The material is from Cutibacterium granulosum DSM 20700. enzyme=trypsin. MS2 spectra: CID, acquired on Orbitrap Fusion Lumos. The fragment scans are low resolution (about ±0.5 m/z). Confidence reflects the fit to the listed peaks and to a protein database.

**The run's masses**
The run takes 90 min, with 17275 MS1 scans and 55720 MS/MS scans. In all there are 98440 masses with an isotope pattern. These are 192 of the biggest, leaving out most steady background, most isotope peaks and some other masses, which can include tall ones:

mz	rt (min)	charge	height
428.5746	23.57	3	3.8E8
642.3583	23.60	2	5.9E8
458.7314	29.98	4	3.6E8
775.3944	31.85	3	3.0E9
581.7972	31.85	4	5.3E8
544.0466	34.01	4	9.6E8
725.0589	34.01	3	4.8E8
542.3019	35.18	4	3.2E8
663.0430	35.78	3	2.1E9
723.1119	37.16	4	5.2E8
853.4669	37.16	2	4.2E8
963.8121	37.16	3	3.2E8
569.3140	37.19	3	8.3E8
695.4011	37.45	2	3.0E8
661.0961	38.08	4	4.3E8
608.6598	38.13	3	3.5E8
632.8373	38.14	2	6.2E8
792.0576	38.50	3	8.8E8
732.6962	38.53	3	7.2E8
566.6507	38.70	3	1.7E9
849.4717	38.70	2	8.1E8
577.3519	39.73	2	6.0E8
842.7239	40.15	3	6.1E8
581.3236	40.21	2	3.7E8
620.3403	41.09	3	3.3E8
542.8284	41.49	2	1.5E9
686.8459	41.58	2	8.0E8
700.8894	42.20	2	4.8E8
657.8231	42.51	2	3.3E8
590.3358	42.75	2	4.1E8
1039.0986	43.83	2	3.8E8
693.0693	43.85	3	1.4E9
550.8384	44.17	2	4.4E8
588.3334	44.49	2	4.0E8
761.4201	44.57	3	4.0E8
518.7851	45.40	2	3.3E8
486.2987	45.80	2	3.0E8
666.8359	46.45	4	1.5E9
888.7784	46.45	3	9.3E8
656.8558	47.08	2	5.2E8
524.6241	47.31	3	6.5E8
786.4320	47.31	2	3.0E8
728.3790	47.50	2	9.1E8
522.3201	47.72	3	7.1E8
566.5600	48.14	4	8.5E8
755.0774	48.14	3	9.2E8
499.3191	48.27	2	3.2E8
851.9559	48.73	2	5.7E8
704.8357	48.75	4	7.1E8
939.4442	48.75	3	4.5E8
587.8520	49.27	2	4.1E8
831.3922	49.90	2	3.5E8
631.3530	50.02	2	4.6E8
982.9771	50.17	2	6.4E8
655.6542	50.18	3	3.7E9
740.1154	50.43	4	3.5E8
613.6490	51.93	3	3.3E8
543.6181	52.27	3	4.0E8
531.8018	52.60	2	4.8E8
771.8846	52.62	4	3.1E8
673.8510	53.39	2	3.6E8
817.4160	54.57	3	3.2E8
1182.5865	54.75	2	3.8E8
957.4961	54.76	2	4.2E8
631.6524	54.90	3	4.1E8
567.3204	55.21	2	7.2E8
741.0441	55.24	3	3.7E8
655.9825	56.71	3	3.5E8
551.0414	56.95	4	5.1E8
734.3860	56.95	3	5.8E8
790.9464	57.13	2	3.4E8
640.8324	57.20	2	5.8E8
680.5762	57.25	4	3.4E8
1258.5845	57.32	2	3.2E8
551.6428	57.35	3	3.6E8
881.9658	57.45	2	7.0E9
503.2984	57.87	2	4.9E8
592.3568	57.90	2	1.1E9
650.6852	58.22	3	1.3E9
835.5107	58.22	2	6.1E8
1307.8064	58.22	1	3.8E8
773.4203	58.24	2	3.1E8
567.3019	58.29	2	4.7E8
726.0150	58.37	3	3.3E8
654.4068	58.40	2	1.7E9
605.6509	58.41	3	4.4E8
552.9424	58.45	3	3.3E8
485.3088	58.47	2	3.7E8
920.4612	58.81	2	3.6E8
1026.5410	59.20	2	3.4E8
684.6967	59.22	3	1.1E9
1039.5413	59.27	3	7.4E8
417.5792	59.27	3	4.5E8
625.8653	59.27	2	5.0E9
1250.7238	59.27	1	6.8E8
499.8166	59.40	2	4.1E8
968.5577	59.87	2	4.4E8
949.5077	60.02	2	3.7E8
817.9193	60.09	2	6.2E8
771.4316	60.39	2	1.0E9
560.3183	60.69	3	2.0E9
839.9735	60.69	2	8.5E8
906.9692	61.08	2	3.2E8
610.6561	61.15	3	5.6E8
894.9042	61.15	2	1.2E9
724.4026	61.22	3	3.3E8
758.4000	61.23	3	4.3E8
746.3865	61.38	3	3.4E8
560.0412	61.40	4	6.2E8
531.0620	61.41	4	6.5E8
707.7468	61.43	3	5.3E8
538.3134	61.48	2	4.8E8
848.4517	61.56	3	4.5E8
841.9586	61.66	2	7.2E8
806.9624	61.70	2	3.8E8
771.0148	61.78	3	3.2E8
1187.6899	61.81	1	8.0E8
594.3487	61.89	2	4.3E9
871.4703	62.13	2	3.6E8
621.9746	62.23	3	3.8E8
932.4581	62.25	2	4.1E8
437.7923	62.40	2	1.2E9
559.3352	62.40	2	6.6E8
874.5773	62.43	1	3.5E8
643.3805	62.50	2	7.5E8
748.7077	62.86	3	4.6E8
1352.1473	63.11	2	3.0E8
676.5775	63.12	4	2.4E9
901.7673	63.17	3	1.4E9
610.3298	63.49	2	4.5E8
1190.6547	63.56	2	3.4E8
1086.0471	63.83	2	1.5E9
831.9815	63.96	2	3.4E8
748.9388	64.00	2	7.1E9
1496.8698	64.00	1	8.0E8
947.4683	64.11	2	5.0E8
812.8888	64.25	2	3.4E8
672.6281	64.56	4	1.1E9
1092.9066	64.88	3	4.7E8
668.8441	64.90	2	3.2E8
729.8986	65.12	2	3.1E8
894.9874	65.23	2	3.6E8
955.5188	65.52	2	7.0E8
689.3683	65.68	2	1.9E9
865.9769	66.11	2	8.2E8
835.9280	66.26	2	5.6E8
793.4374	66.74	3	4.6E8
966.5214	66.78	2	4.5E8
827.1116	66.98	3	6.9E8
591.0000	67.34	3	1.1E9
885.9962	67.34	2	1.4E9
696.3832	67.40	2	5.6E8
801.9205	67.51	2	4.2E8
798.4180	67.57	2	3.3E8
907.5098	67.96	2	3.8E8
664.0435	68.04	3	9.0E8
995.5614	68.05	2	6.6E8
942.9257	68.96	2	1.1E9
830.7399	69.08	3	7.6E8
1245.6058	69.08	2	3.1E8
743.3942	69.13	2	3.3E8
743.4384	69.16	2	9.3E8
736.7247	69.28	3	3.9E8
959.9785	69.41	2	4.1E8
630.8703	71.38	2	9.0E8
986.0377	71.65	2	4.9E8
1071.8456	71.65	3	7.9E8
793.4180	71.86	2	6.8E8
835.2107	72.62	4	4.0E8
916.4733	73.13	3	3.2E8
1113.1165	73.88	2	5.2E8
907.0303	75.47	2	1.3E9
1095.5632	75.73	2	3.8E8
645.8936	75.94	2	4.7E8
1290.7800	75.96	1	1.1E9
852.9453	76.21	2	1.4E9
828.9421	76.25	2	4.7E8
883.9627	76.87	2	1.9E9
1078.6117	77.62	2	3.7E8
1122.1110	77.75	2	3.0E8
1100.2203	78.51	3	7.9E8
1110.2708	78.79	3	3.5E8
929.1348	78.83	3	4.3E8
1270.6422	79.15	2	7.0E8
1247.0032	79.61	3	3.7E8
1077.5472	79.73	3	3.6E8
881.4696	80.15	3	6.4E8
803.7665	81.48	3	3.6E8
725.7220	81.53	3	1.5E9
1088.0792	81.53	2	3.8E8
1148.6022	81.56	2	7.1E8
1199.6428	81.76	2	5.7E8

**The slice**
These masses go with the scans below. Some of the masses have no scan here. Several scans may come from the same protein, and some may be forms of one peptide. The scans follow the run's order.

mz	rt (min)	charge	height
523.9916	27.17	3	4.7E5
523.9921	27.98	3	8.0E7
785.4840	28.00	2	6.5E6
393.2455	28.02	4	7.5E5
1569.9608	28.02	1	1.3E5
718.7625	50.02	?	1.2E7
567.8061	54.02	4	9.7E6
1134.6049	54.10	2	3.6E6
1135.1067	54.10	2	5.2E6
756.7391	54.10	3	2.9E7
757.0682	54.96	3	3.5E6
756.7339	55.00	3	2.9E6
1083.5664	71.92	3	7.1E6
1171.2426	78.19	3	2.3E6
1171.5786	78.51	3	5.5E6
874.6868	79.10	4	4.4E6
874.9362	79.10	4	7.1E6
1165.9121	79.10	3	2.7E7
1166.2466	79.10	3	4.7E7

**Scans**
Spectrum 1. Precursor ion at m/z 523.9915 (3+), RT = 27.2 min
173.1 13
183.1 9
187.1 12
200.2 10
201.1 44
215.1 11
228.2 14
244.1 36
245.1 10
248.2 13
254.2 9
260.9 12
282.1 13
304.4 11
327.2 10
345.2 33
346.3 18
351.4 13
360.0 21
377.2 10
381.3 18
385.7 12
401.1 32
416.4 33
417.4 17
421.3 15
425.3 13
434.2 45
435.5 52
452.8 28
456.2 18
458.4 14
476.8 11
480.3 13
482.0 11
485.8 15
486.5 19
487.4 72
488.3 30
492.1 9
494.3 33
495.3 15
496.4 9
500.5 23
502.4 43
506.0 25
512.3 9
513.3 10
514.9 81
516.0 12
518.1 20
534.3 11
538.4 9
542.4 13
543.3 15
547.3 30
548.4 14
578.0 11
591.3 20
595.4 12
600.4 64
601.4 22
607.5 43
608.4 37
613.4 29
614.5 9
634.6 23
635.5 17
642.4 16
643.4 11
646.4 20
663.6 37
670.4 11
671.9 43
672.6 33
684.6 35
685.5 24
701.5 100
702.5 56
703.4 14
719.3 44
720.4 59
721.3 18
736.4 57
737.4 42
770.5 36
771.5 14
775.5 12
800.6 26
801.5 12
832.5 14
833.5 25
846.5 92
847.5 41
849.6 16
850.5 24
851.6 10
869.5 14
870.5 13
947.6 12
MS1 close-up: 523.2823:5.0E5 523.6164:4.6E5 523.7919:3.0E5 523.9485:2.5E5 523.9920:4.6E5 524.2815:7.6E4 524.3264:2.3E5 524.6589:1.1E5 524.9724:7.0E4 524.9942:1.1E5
Matches: {"VKKPTSEVTIALVGK": "99%"}
Marked peaks: y7+ 701.5 | y5+ 487.4 | y6+ 600.4 | y14++ 736.4 | y7+ M+1 702.5 | b8++ 435.5 | y13++ 671.9 | b7+ 770.5 | y4+ 416.4 | y8++ 401.1 | y5+ M+1 488.3 | y8+ 800.6 | b12++ 634.6 | y6+ M+1 601.4 | b9++ 485.8 | b7+ M+1 771.5 | b8+ 869.5 | b2+ 228.2 | b10++ 542.4 | y7++ 351.4 | b7++ or b11+++ 385.7 | y8+ M+1 801.5 | b11++ 578.0 | a2+ 200.2

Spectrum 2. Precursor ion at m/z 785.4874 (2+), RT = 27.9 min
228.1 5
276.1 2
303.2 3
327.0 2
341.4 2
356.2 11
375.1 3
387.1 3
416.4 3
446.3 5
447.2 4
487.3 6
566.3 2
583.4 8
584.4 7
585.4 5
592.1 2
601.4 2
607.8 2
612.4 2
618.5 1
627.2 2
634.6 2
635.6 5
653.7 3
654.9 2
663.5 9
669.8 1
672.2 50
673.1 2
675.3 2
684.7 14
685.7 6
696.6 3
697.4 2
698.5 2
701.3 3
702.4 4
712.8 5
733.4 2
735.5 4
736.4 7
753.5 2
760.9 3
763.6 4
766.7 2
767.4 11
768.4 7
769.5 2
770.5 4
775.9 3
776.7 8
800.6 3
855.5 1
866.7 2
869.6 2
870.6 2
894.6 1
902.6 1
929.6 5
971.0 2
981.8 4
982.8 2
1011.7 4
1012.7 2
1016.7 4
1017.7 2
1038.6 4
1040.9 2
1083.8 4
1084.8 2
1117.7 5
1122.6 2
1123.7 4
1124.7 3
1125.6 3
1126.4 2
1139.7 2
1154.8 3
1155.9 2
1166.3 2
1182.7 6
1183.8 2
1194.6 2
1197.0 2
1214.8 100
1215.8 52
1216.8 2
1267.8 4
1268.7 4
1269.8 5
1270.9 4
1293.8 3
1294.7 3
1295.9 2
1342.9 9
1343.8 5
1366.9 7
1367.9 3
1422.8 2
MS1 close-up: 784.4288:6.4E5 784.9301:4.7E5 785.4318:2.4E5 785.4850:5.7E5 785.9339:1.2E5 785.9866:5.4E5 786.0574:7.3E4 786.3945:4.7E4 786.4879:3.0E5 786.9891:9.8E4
Same neutral mass as scan 1, at another charge. Recurring here: scan 1's b2+, b7+, b8+, y4+, y5+, y8+ and y13++.
Matches: {"VKKPTSEVTIALVGK": "99%"}
Marked peaks: y12+ 1214.8 | y12+ M+1 1215.8 | y13++ 672.2 | b3+ 356.2 | y13+ 1342.9 | prec-H2O++ 776.7 | y6-NH3+ 583.4 | b13+ 1366.9 | y5+ 487.3 | y13+ M+1 1343.8 | y9+ 929.6 | b2+ 228.1 | y11+ 1117.7 | b12+ 1267.8 | b12+ M+1 1268.7 | y10+ 1016.7 | b7+ 770.5 | b13+ M+1 1367.9 | y4+ 416.4 | y8+ 800.6 | y3+ 303.2 | b11+ 1154.8 | b8+ 869.6 | b11+ M+1 1155.9 | b8+ M+1 870.6 | y10+ M+1 1017.7

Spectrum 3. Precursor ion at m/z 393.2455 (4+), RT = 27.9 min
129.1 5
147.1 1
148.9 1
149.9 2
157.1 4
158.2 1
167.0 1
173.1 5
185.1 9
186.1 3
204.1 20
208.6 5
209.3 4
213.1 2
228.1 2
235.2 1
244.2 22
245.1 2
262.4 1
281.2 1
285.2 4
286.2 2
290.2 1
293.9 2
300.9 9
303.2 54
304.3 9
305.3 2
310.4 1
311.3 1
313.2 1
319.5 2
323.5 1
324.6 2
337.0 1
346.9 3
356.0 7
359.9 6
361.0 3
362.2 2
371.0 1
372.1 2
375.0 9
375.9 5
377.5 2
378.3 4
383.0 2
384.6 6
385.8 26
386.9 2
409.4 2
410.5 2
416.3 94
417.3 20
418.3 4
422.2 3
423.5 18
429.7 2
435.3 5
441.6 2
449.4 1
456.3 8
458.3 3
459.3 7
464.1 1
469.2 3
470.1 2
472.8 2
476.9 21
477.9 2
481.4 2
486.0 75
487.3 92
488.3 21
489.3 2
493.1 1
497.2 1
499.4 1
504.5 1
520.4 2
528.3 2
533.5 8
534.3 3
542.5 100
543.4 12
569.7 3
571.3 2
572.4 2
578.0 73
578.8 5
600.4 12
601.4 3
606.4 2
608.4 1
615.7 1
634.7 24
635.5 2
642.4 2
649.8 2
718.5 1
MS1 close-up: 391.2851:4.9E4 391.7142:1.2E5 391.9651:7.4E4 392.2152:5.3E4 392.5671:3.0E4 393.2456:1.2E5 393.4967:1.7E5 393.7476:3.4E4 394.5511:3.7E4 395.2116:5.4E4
Same neutral mass as scan 1, in a different charge state. Shared peaks include that scan's b9++, b10++, b11++, b12++, y4+, y5+ and y6+.
Matches: {"VKKPTSEVTIALVGK": "99%"}
Marked peaks: b10++ 542.5 | y4+ 416.3 | y5+ 487.3 | b9++ 486.0 | b11++ 578.0 | y3+ 303.2 | b7++ or b11+++ 385.8 | b12++ 634.7 | y5++ 244.2 | b9-H2O++ 476.9 | y5+ M+1 488.3 | y2+ 204.1 | y4+ M+1 417.3 | b12+++ 423.5 | y6+ 600.4 | y6++ 300.9 | y9-H2O++ or b13+++ 456.3 | y1-H2O+ 129.1 | y3-H2O+ 285.2 | y6+ M+1 601.4

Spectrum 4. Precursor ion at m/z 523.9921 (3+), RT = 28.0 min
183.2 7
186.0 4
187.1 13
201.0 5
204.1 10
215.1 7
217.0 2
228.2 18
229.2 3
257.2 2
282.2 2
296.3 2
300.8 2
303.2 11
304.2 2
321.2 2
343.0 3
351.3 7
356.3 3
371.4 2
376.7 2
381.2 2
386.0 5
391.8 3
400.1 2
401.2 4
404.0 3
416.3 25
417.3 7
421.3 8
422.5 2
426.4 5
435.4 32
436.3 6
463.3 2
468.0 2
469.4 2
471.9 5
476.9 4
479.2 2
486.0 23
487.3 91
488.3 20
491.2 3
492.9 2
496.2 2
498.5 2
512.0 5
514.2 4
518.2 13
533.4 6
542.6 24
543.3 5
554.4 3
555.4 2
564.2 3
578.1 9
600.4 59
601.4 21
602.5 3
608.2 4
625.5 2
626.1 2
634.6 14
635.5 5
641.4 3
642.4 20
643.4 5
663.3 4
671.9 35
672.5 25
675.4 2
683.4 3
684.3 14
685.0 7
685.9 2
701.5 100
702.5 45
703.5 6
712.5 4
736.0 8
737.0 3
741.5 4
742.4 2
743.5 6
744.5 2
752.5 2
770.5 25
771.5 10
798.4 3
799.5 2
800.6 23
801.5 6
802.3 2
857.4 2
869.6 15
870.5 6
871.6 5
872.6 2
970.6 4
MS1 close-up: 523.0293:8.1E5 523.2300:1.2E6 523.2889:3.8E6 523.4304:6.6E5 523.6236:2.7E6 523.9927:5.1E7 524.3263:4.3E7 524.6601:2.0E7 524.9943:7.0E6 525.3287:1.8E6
The same neutral mass as scan 3, at another charge and at about the same time. Shared peaks include that scan's b10++, b11++, b12++, y2+, y3+, y4+, y5+ and y6+.
Matches: {"VKKPTSEVTIALVGK": "99%"}
Marked peaks: y7+ 701.5 | y5+ 487.3 | y6+ 600.4 | y7+ M+1 702.5 | y13++ 671.9 | b8++ or b4-H2O+ 435.4 | b7+ 770.5 | y4+ 416.3 | b10++ 542.6 | b9++ 486.0 | y8+ 800.6 | y6+ M+1 601.4 | y5+ M+1 488.3 | b2+ 228.2 | b8+ 869.6 | b13++ 684.3 | b12++ 634.6 | prec-H2O+++ 518.2 | y2-NH3+ 187.1 | y3+ 303.2 | y2+ 204.1 | b7+ M+1 771.5 | b11++ 578.1 | y14++ 736.0 | y7++ 351.3 | y4+ M+1 417.3 | y8+ M+1 801.5 | b8+ M+1 870.5 | b9+ 970.6 | b14++ 712.5 | b6+ 641.4 | b5+ 554.4 | b3+ 356.3 | b7-H2O+ 752.5 | b5+ M+1 555.4

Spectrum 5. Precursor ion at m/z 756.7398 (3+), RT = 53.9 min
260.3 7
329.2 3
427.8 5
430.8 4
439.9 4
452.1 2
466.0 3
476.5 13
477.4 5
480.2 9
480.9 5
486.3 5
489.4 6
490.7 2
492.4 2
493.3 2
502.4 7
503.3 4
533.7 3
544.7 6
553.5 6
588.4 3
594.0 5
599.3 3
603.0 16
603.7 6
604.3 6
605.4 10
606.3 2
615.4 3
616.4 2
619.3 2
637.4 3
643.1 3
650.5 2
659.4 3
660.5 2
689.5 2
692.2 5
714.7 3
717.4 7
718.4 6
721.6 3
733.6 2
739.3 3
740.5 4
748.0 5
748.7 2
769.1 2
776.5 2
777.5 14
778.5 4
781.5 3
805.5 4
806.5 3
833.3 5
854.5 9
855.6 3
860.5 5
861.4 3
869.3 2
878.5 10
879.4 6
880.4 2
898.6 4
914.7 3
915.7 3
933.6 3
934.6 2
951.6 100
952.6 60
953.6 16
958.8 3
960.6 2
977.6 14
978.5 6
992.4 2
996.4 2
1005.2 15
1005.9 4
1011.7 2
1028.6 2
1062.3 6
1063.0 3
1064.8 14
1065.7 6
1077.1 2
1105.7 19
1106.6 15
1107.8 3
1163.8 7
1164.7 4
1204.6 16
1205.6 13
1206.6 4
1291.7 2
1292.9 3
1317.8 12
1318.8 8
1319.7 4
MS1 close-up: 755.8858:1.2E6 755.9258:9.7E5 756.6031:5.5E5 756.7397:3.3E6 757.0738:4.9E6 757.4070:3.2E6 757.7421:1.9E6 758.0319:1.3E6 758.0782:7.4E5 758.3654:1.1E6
Matches: {"RGDYLGDTVQVIPHITNEIK": "99%"}
Marked peaks: y8+ 951.6 | y8+ M+1 952.6 | b10+ 1105.7 | b11++ 603.0 | b11+ 1204.6 | b10+ M+1 1106.6 | b18++ 1005.2 | b7+ 777.5 | b9+ 977.6 | y9+ 1064.8 | y8++ 476.5 | b11+ M+1 1205.6 | b12+ 1317.8 | b8+ 878.5 | b5+ 605.4 | y7+ 854.5 | b12+ M+1 1318.8 | y2+ 260.3 | y6+ 717.4 | y10+ 1163.8 | y5+ 604.3 | b9+ M+1 978.5 | b8+ M+1 879.4 | y9+ M+1 1065.7 | b10++ 553.5 | y4-NH3+ 486.3 | b7+ M+1 778.5 | y10+ M+1 1164.7 | b3+ 329.2 | y8-H2O+ 933.6 | b5-NH3+ 588.4 | y7+ M+1 855.6 | b5+ M+1 606.3 | b4+ 492.4 | y11+ 1291.7

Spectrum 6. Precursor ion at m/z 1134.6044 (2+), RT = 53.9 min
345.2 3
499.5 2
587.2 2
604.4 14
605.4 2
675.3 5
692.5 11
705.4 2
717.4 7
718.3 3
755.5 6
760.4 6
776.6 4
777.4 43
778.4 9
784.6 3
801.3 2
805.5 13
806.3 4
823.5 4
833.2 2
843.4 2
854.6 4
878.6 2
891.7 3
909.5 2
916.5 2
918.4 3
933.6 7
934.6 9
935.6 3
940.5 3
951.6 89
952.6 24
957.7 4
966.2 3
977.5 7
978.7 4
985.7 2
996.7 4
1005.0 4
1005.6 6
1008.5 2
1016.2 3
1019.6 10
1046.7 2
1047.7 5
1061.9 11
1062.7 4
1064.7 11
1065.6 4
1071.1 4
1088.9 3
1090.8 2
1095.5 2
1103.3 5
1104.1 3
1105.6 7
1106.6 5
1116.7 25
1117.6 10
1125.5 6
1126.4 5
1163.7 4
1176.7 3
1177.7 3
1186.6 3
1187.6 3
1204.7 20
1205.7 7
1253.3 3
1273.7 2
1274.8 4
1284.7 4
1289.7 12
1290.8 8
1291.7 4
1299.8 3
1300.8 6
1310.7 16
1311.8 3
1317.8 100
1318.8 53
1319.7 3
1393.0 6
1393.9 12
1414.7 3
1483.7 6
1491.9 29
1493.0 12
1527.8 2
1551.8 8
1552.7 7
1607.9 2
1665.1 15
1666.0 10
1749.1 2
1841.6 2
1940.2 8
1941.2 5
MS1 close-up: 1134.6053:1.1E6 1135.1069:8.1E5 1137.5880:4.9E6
The same neutral mass as scan 5, at another charge and at about the same time. Recurring here: that scan's b11+, b12+, y5+, y6+, y7+, y8+, y9+ and y10+.
Matches: {"RGDYLGDTVQVIPHITNEIK": "99%"}
Marked peaks: b12+ 1317.8 | y8+ 951.6 | b12+ M+1 1318.8 | b7+ 777.4 | y13+ 1491.9 | y8+ M+1 952.6 | b11+ 1204.7 | b15+ 1665.1 | y5+ 604.4 | y13+ M+1 1493.0 | a12+ 1289.7 | y9+ 1064.7 | b19++ 1061.9 | b15+ M+1 1666.0 | y8-NH3+ 934.6 | b7+ M+1 778.4 | y17+ 1940.2 | b14+ 1551.8 | b10+ 1105.6 | b14+ M+1 1552.7 | b9+ 977.5 | y6+ 717.4 | b11+ M+1 1205.7 | y8-H2O+ 933.6 | b12-NH3+ 1300.8 | b7-NH3+ 760.4 | y17+ M+1 1941.2 | b10+ M+1 1106.6 | y10+ 1163.7 | y7+ 854.6 | y11-NH3+ 1274.8 | y9+ M+1 1065.6 | a11+ 1176.7 | y8-NH3+ M+1 935.6 | b11-NH3+ 1187.6 | b12-H2O+ 1299.8 | y6+ M+1 718.3 | b13+ 1414.7 | b11-H2O+ 1186.6 | y9-H2O+ 1046.7 | b8+ 878.6 | b5+ 605.4

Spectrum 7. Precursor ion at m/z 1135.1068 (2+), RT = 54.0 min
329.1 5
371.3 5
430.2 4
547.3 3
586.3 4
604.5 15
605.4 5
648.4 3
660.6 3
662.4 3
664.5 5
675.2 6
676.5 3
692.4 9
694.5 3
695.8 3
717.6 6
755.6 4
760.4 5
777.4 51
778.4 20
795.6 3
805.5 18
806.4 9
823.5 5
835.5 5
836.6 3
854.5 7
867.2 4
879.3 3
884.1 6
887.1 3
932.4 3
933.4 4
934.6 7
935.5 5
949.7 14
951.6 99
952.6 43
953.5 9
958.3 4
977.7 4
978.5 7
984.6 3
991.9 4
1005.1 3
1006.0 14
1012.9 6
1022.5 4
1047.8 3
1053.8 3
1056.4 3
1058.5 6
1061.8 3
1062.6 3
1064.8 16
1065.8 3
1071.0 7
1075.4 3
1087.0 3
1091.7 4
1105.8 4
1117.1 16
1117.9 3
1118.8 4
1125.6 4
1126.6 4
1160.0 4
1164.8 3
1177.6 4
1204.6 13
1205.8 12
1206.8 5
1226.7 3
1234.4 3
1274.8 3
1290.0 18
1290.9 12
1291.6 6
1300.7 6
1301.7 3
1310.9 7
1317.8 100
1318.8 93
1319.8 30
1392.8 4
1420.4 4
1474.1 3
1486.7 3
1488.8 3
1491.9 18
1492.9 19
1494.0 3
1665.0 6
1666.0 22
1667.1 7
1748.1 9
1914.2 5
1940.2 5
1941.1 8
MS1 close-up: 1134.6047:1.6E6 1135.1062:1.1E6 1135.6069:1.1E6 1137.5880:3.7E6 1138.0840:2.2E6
Matches: {"RGDYLGDTVQVIPHITNEIK isolated at M+1": "99%"}
Marked peaks: b12+ 1317.8 | y8+ 951.6 | b12+ M+1 1318.8 | b7+ 777.4 | y8+ M+1 952.6 | b7+ M+1 778.4 | y13+ M+1 1492.9 | y13+ 1491.9 | y9+ 1064.8 | y5+ 604.5 | b11+ 1204.6 | b11+ M+1 1205.8 | y8-NH3+ 934.6 | y7+ 854.5 | b12-NH3+ 1300.7 | b15+ 1665.0 | b7-NH3+ 760.4 | y8-NH3+ M+1 935.5 | y17+ 1940.2 | b5+ 605.4 | y3-H2O+ 371.3 | prec-H2O++ 1125.6 | b9+ 977.7 | y5-H2O+ 586.3 | b6+ 662.4 | y9+ M+1 1065.8 | b12-NH3+ M+1 1301.7 | y11-NH3+ 1274.8

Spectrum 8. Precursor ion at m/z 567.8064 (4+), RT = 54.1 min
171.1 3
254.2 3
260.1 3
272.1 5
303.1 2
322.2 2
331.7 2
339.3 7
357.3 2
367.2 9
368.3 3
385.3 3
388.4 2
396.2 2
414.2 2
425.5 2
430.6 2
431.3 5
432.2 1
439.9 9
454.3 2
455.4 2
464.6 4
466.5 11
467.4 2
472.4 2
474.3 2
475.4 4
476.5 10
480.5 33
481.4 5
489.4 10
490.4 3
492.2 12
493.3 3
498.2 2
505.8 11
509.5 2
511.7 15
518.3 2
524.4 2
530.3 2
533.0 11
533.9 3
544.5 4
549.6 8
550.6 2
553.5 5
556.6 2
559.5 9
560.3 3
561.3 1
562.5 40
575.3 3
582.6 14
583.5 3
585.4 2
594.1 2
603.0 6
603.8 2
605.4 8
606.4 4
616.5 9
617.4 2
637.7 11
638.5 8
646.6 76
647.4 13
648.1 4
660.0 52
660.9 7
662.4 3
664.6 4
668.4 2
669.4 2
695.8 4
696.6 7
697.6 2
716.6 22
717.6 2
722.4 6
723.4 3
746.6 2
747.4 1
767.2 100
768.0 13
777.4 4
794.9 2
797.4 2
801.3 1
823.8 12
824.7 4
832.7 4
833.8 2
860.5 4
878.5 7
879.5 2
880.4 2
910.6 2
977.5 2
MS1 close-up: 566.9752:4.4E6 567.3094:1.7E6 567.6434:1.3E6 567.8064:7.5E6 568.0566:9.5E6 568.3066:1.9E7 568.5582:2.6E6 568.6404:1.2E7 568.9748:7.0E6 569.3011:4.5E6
Same neutral mass as scan 5, in a different charge state and at about the same time. The peaks in common include that scan's b4+, b5+, b7+, b8+, b9+, y2+ and y8++.
Matches: {"RGDYLGDTVQVIPHITNEIK": "98%"}
Marked peaks: y11++ 646.6 | y10++ 582.6 | b4+ 492.2 | y9++ 533.0 | b9++ 489.4 | y8++ 476.5 | b8++ 439.9 | b5+ 605.4 | b8+ 878.5 | b7+ 777.4 | b5+ M+1 606.4 | b4+ M+1 493.3 | y2+ 260.1 | b6+ 662.4 | b8+ M+1 879.5 | b9+ 977.5

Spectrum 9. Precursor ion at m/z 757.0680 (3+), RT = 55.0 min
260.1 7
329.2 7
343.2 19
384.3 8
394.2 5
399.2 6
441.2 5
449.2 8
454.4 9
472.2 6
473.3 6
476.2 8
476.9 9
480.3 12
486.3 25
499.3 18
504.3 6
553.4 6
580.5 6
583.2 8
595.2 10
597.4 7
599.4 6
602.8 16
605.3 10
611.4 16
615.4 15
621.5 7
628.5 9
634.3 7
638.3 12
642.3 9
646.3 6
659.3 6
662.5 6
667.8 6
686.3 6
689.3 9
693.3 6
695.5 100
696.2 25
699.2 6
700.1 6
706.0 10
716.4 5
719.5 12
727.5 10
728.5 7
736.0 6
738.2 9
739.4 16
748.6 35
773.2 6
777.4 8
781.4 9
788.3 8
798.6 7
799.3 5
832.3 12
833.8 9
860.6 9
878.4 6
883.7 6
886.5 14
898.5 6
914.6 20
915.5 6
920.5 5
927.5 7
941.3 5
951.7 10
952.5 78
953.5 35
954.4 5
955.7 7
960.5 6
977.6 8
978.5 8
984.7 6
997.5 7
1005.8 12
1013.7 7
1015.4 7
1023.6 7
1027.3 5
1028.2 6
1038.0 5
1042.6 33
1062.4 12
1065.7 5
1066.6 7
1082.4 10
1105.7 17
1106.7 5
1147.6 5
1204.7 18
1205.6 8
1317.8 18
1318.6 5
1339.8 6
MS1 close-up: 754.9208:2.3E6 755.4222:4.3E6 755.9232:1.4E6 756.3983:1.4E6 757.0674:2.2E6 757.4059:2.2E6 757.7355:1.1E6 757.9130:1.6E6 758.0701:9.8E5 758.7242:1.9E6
Relative to scan 5, this peptide measures about 0.98 Da heavier. The peaks in common include that scan's b9+, b10+, b10++, b11+, b11++, b12+, y2+ and y8++.
Matches: {"RGDYLGDTVQVIPHITN[Deamidated]EIK": "90%"}
Marked peaks: y8+ 952.5 | y8+ M+1 953.5 | y4-H2O+ 486.3 | b12+ 1317.8 | b11+ 1204.7 | b10+ 1105.7 | b11++ 602.8 | b18++ 1005.8 | b19++ 1062.4 | y5+ or b5+ 605.3 | y13-H2O++ 738.2 | y8++ 476.9 | b8-H2O+ 860.6 | y10++ 583.2 | b7+ 777.4 | b11+ M+1 1205.6 | b9+ 977.6 | b3+ 329.2 | y2+ 260.1 | b16++ 883.7 | b10++ 553.4 | b6+ 662.5 | y4+ 504.3 | b8+ 878.4 | b9-NH3+ 960.5 | b12+ M+1 1318.6 | b10+ M+1 1106.7 | y9+ 1065.7

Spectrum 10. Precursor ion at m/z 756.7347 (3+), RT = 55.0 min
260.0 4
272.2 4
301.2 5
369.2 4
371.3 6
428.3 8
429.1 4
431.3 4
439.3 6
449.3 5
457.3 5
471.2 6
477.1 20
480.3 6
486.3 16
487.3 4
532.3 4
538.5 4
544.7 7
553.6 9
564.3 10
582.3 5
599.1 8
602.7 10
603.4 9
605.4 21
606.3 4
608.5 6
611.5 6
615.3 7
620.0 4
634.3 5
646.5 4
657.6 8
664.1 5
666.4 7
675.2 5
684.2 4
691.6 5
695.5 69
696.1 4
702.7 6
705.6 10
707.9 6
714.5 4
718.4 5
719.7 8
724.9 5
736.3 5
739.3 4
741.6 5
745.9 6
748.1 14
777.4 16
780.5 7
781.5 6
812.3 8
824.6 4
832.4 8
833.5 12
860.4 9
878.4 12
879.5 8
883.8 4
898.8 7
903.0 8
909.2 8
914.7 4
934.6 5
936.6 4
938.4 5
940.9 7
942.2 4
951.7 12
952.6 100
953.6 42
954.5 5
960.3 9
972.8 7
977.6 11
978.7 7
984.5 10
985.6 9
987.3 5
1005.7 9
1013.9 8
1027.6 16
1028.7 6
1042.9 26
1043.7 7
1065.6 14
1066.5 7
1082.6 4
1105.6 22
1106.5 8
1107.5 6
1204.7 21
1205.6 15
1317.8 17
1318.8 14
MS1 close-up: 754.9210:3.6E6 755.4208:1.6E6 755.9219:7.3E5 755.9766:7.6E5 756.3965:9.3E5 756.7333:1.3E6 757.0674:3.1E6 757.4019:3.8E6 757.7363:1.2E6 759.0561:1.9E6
The same neutral mass as scan 6, at another charge. Shared peaks include scan 6's b5+, b7+, b8+, b9+, b10+, b11+, b12+ and y8+.
Matches: {"RGDYLGDTVQVIPHITNEIK": "90%"}
Marked peaks: y12++ 695.5 | b10+ 1105.6 | b11+ 1204.7 | b5+ 605.4 | b12+ 1317.8 | b7+ 777.4 | y4-NH3+ 486.3 | b11+ M+1 1205.6 | b12+ M+1 1318.8 | y8+ 951.7 | b8+ 878.4 | b9+ 977.6 | b8-H2O+ 860.4 | b10++ 553.6 | b10+ M+1 1106.5 | b8+ M+1 879.5 | b9+ M+1 978.7 | a3+ 301.2 | y8-NH3+ 934.6 | b5+ M+1 606.3 | y11++ 646.5 | y4-NH3+ M+1 487.3

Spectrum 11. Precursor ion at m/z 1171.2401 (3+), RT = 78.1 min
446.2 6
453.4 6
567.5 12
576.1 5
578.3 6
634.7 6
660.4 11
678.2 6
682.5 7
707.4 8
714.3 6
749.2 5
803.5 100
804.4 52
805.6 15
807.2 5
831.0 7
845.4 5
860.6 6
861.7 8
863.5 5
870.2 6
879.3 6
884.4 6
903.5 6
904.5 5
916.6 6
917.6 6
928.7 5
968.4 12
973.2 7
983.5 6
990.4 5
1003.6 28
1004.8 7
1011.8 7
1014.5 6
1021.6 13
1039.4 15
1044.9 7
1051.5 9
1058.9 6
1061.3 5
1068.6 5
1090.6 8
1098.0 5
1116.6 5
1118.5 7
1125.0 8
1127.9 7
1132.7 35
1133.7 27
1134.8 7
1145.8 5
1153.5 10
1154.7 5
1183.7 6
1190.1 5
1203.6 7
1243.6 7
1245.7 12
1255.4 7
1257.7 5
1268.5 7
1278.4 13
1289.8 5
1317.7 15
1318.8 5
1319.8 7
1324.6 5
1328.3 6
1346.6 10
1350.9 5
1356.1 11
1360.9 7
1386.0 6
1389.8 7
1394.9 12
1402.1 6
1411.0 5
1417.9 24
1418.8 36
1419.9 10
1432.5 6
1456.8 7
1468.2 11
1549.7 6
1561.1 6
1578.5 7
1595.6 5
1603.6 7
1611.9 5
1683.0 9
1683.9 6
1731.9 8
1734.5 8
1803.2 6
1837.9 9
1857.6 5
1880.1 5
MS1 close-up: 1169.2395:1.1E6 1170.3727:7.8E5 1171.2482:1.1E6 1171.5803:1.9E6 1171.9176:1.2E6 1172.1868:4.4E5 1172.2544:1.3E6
Matches: {"M[Oxidation]LAMDEGNPDVVIHEIGGTVGDIESLPFLEAAR": "60%", "MLAM[Oxidation]DEGNPDVVIHEIGGTVGDIESLPFLEAAR": "40%"}
The fragments leave the site open.
Marked peaks (top candidate): y7+ 803.5 | y7+ M+1 804.4 | y10+ 1132.7 | y9+ 1003.6 | y10+ M+1 1133.7 | y13+ 1417.9 | y25++ 1317.7 | b20-H2O++ 1039.4 | b27-H2O++ or y27-NH3++ 1394.9 | y11+ 1245.7 | y28++ or b28-H2O++ 1468.2 | b26-H2O++ or b26-NH3++ 1346.6 | y22-H2O++ or y22-NH3++ 1153.5 | b17+ 1837.9 | y32++ 1683.0 | b10+ 1090.6 | b6+ 707.4 | y17+ 1731.9 | y8+ 916.6 | b5+ 578.3

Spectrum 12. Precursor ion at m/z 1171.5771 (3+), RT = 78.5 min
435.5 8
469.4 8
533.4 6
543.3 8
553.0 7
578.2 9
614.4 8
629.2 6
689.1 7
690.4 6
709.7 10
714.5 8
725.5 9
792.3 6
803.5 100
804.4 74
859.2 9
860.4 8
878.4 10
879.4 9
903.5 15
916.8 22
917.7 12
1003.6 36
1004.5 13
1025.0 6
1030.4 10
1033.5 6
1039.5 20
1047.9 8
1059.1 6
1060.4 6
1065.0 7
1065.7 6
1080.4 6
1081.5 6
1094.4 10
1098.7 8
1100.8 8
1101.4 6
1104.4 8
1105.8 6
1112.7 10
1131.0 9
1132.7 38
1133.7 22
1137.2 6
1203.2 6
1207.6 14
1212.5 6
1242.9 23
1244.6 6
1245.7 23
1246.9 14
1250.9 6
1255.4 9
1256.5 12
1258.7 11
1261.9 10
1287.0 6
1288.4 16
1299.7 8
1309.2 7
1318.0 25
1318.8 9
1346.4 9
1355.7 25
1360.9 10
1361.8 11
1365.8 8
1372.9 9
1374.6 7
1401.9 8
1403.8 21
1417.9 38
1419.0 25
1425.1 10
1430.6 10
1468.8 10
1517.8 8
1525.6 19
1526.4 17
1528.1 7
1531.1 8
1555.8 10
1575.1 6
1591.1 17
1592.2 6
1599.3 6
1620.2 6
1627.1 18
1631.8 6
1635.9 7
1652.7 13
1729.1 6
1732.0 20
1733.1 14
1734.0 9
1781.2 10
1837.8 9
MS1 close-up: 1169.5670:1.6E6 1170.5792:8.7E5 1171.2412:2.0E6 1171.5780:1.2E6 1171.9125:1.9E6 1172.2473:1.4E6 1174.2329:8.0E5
Matches: {"M[Oxidation]LAMDEGNPDVVIHEIGGTVGDIESLPFLEAAR isolated at M+1": "60%", "MLAM[Oxidation]DEGNPDVVIHEIGGTVGDIESLPFLEAAR isolated at M+1": "35%"}
The fragments leave the site open.
Marked peaks (top candidate): y7+ 803.5 | y10+ 1132.7 | y13+ 1417.9 | y9+ 1003.6 | y13+ M+1 1419.0 | y25++ 1318.0 | y11+ 1245.7 | y10+ M+1 1133.7 | y8+ or y26+++ 916.8 | y17+ 1732.0 | y29++ 1525.6 | y30++ 1591.1 | b12+ 1288.4 | y17+ M+1 1733.1 | y11+ M+1 1246.9 | y9+ M+1 1004.5 | y13++ 709.7 | y21++ 1112.7 | y12+ 1360.9 | b8+ 878.4 | b5+ 578.2 | b24++ 1255.4 | b17+ 1837.8 | b26-H2O++ 1346.4 | b13+ 1401.9

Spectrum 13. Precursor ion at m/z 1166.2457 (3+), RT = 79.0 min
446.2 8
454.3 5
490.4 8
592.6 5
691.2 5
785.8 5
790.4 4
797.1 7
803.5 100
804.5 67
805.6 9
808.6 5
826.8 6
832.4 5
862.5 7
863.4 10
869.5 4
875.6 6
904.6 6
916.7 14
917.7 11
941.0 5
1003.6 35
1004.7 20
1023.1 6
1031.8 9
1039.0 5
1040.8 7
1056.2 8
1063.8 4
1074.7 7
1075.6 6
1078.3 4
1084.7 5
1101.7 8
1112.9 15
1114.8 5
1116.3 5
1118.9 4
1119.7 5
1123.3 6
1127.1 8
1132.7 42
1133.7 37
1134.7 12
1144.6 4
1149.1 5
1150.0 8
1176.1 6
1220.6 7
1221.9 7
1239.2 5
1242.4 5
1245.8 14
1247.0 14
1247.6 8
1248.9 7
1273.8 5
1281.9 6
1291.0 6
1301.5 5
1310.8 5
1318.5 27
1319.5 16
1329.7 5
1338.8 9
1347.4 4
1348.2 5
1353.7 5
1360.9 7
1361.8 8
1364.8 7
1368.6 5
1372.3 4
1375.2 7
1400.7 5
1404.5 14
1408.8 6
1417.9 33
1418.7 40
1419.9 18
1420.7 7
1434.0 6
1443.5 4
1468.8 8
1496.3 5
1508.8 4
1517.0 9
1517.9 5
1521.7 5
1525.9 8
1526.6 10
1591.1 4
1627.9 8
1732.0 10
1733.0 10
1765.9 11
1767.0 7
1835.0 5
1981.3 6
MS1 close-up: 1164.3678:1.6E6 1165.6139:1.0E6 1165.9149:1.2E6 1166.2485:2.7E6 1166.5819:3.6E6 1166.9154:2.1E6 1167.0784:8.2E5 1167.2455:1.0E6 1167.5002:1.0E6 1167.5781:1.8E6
Matches: {"MLAMDEGN[Deamidated]PDVVIHEIGGTVGDIESLPFLEAAR": "60%", "MLAMDEGNPDVVIHEIGGTVGDIESLPFLEAAR isolated at M+1": "5%", "another sequence or form": "35%"}
The 1 Da shift has two readings: isotope or deamidation.
Marked peaks (top candidate): y7+ 803.5 | y7+ M+1 804.5 | y10+ 1132.7 | y10+ M+1 1133.7 | y9+ 1003.6 | y13+ 1417.9 | y9+ M+1 1004.7 | y21++ 1112.9 | y11+ 1245.8 | y8+ 916.7 | y11+ M+1 1247.0 | b16+ 1765.9 | y17+ M+1 1733.0 | b29++ 1526.6 | y17+ 1732.0 | b8+ 863.4 | y14+ 1517.0 | b26-H2O++ 1338.8 | b20-H2O++ 1031.8 | y20++ 1056.2 | b24++ 1247.6 | y29++ 1525.9 | y12+ 1360.9 | b20++ 1040.8 | b16+ M+1 1767.0 | y14+ M+1 1517.9

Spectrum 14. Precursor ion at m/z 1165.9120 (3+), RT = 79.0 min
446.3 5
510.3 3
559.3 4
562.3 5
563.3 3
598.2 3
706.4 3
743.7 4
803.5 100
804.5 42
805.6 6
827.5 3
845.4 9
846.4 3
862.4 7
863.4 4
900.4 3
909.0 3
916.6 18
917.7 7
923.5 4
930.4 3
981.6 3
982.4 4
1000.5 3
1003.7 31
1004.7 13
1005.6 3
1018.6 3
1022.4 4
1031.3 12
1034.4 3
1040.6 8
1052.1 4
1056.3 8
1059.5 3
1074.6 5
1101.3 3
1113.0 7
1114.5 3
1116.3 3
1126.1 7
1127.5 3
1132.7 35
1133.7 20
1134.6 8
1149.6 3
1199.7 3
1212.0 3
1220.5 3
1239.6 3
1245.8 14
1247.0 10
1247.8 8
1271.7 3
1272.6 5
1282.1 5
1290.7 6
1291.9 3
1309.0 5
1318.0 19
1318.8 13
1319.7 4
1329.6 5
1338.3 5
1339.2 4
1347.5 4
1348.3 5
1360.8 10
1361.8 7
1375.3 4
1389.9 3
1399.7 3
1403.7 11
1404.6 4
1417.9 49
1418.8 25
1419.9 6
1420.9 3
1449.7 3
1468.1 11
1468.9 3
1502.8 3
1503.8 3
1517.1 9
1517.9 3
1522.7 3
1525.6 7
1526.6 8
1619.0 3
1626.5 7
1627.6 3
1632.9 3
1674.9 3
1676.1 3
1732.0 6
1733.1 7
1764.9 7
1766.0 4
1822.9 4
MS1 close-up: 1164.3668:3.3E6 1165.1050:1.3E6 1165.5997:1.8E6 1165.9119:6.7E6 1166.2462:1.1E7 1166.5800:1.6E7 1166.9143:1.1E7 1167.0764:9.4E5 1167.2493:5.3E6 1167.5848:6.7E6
Matches: {"MLAMDEGNPDVVIHEIGGTVGDIESLPFLEAAR": "99%"}
Marked peaks: y7+ 803.5 | y13+ 1417.9 | y7+ M+1 804.5 | y10+ 1132.7 | y9+ 1003.7 | y13+ M+1 1418.8 | y10+ M+1 1133.7 | y25++ 1318.0 | y8+ 916.6 | y11+ 1245.8 | y9+ M+1 1004.7 | b20-H2O++ 1031.3 | y28++ 1468.1 | y27++ 1403.7 | y12+ 1360.8 | b8-NH3+ 845.4 | y20++ 1056.3 | b8+ 862.4 | y12+ M+1 1361.8 | y8+ M+1 917.7 | b16+ 1764.9 | b22++ 1126.1 | y17+ M+1 1733.1 | b25++ 1290.7 | y17+ 1732.0 | b12+ 1272.6 | b10+ 1074.6 | b5+ 562.3 | y4+ 446.3 | b8+ M+1 863.4 | b16+ M+1 1766.0 | y6+ 706.4 | b8-NH3+ M+1 846.4 | b14+ 1522.7 | y16+ 1674.9 | y16+ M+1 1676.1

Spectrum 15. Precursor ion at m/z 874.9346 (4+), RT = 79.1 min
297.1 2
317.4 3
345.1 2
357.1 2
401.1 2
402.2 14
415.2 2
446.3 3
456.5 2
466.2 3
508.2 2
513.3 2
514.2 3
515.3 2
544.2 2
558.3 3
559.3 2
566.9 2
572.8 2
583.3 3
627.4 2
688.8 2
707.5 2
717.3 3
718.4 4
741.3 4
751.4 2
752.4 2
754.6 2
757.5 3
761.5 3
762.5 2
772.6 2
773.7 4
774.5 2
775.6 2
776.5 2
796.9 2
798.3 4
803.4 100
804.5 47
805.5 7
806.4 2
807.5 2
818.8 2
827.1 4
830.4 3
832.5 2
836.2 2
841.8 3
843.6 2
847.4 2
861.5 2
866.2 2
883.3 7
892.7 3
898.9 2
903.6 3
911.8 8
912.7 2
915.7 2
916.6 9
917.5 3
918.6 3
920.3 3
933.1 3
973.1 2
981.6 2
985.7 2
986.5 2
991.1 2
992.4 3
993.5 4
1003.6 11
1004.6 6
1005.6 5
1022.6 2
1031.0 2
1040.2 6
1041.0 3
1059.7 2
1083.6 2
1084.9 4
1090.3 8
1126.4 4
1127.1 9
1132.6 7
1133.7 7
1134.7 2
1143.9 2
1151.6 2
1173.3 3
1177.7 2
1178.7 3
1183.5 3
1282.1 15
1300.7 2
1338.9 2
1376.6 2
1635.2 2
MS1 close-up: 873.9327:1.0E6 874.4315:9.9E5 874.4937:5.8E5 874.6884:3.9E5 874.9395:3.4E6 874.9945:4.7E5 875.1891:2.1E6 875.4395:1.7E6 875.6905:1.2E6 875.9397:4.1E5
Compared with scan 14, the neutral mass is about 1.00 Da heavier. Shared peaks include that scan's y4+, y7+, y8+, y9+ and y10+.
Matches: {"MLAMDEGN[Deamidated]PDVVIHEIGGTVGDIESLPFLEAAR": "80%", "MLAMDEGNPDVVIHEIGGTVGDIESLPFLEAAR isolated at M+1": "10%"}
The 1 Da shift has two readings: isotope or deamidation.
Marked peaks (top candidate): y7+ 803.4 | y7+ M+1 804.5 | b25-H2O++ 1282.1 | y7++ 402.2 | y9+ 1003.6 | y8+ 916.6 | y10+ 1132.6 | y9+ M+1 1004.6 | y4+ 446.3 | y8+ M+1 917.5 | y3+ 317.4 | b5-H2O+ 544.2 | b19++ 991.1

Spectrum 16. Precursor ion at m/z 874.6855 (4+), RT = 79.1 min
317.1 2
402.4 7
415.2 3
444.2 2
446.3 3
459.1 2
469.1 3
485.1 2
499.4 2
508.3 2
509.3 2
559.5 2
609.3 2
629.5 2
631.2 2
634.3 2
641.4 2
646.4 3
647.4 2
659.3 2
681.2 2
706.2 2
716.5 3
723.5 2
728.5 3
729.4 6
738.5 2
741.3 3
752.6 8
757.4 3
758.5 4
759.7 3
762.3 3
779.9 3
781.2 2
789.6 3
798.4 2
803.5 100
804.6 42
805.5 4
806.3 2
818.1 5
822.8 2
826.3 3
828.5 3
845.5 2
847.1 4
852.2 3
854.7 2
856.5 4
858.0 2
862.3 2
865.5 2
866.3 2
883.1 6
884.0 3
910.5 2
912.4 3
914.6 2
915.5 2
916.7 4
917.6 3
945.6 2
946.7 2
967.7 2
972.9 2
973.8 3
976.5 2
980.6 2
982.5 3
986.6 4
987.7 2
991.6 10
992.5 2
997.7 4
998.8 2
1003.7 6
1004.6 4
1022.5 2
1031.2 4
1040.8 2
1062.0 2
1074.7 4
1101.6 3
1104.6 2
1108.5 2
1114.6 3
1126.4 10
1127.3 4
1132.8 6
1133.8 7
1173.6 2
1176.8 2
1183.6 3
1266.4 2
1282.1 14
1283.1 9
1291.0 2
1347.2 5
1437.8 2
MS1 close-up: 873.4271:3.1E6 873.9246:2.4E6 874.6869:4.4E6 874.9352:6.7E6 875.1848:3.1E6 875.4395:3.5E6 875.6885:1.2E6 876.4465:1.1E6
Same neutral mass as scan 14, at another charge and at about the same time. Shared peaks include that scan's b22++, y7+, y8+, y9+ and y10+.
Matches: {"MLAMDEGNPDVVIHEIGGTVGDIESLPFLEAAR": "99%"}
Marked peaks: y7+ 803.5 | y7+ M+1 804.6 | b25-H2O++ or b25-NH3++ 1282.1 | b22++ 1126.4 | y9+ 1003.7 | b16++ 883.1 | y10+ 1132.8 | y8+ 916.7 | y9+ M+1 1004.6 | y8+ M+1 917.6 | b8-NH3+ 845.5 | y5+ 559.5

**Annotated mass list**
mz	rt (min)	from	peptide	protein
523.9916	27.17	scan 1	VKKPTSEVTIALVGK	pyrG
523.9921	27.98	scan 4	VKKPTSEVTIALVGK	pyrG
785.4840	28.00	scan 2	VKKPTSEVTIALVGK	pyrG
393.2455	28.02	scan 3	VKKPTSEVTIALVGK	pyrG
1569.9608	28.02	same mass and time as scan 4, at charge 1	VKKPTSEVTIALVGK	pyrG
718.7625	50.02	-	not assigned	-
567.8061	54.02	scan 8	RGDYLGDTVQVIPHITNEIK	pyrG
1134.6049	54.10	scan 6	RGDYLGDTVQVIPHITNEIK	pyrG
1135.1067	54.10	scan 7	RGDYLGDTVQVIPHITNEIK isolated at M+1	pyrG
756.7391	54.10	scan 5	RGDYLGDTVQVIPHITNEIK	pyrG
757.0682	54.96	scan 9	RGDYLGDTVQVIPHITN[Deamidated]EIK	pyrG
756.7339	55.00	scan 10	RGDYLGDTVQVIPHITNEIK	pyrG
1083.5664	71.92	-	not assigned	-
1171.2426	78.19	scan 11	M[Oxidation]LAMDEGNPDVVIHEIGGTVGDIESLPFLEAAR (site uncertain)	pyrG
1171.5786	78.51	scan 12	M[Oxidation]LAMDEGNPDVVIHEIGGTVGDIESLPFLEAAR isolated at M+1 (site uncertain)	pyrG
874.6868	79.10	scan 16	MLAMDEGNPDVVIHEIGGTVGDIESLPFLEAAR	pyrG
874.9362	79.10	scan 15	MLAMDEGN[Deamidated]PDVVIHEIGGTVGDIESLPFLEAAR (uncertain)	pyrG
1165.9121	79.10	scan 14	MLAMDEGNPDVVIHEIGGTVGDIESLPFLEAAR	pyrG
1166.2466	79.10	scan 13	MLAMDEGN[Deamidated]PDVVIHEIGGTVGDIESLPFLEAAR (uncertain)	pyrG, if the peptide is right

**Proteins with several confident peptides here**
- Scans 1, 2, 3, 4, 5, 6, 7, 8, 9, 10, 11, 12, 14, 15 and 16: 3 peptides of CTP synthase (pyrG, U1GHT5). These scans cover residues 100-119, 122-154 and 279-293 of its 574 residues. Scan 13 may belong here too.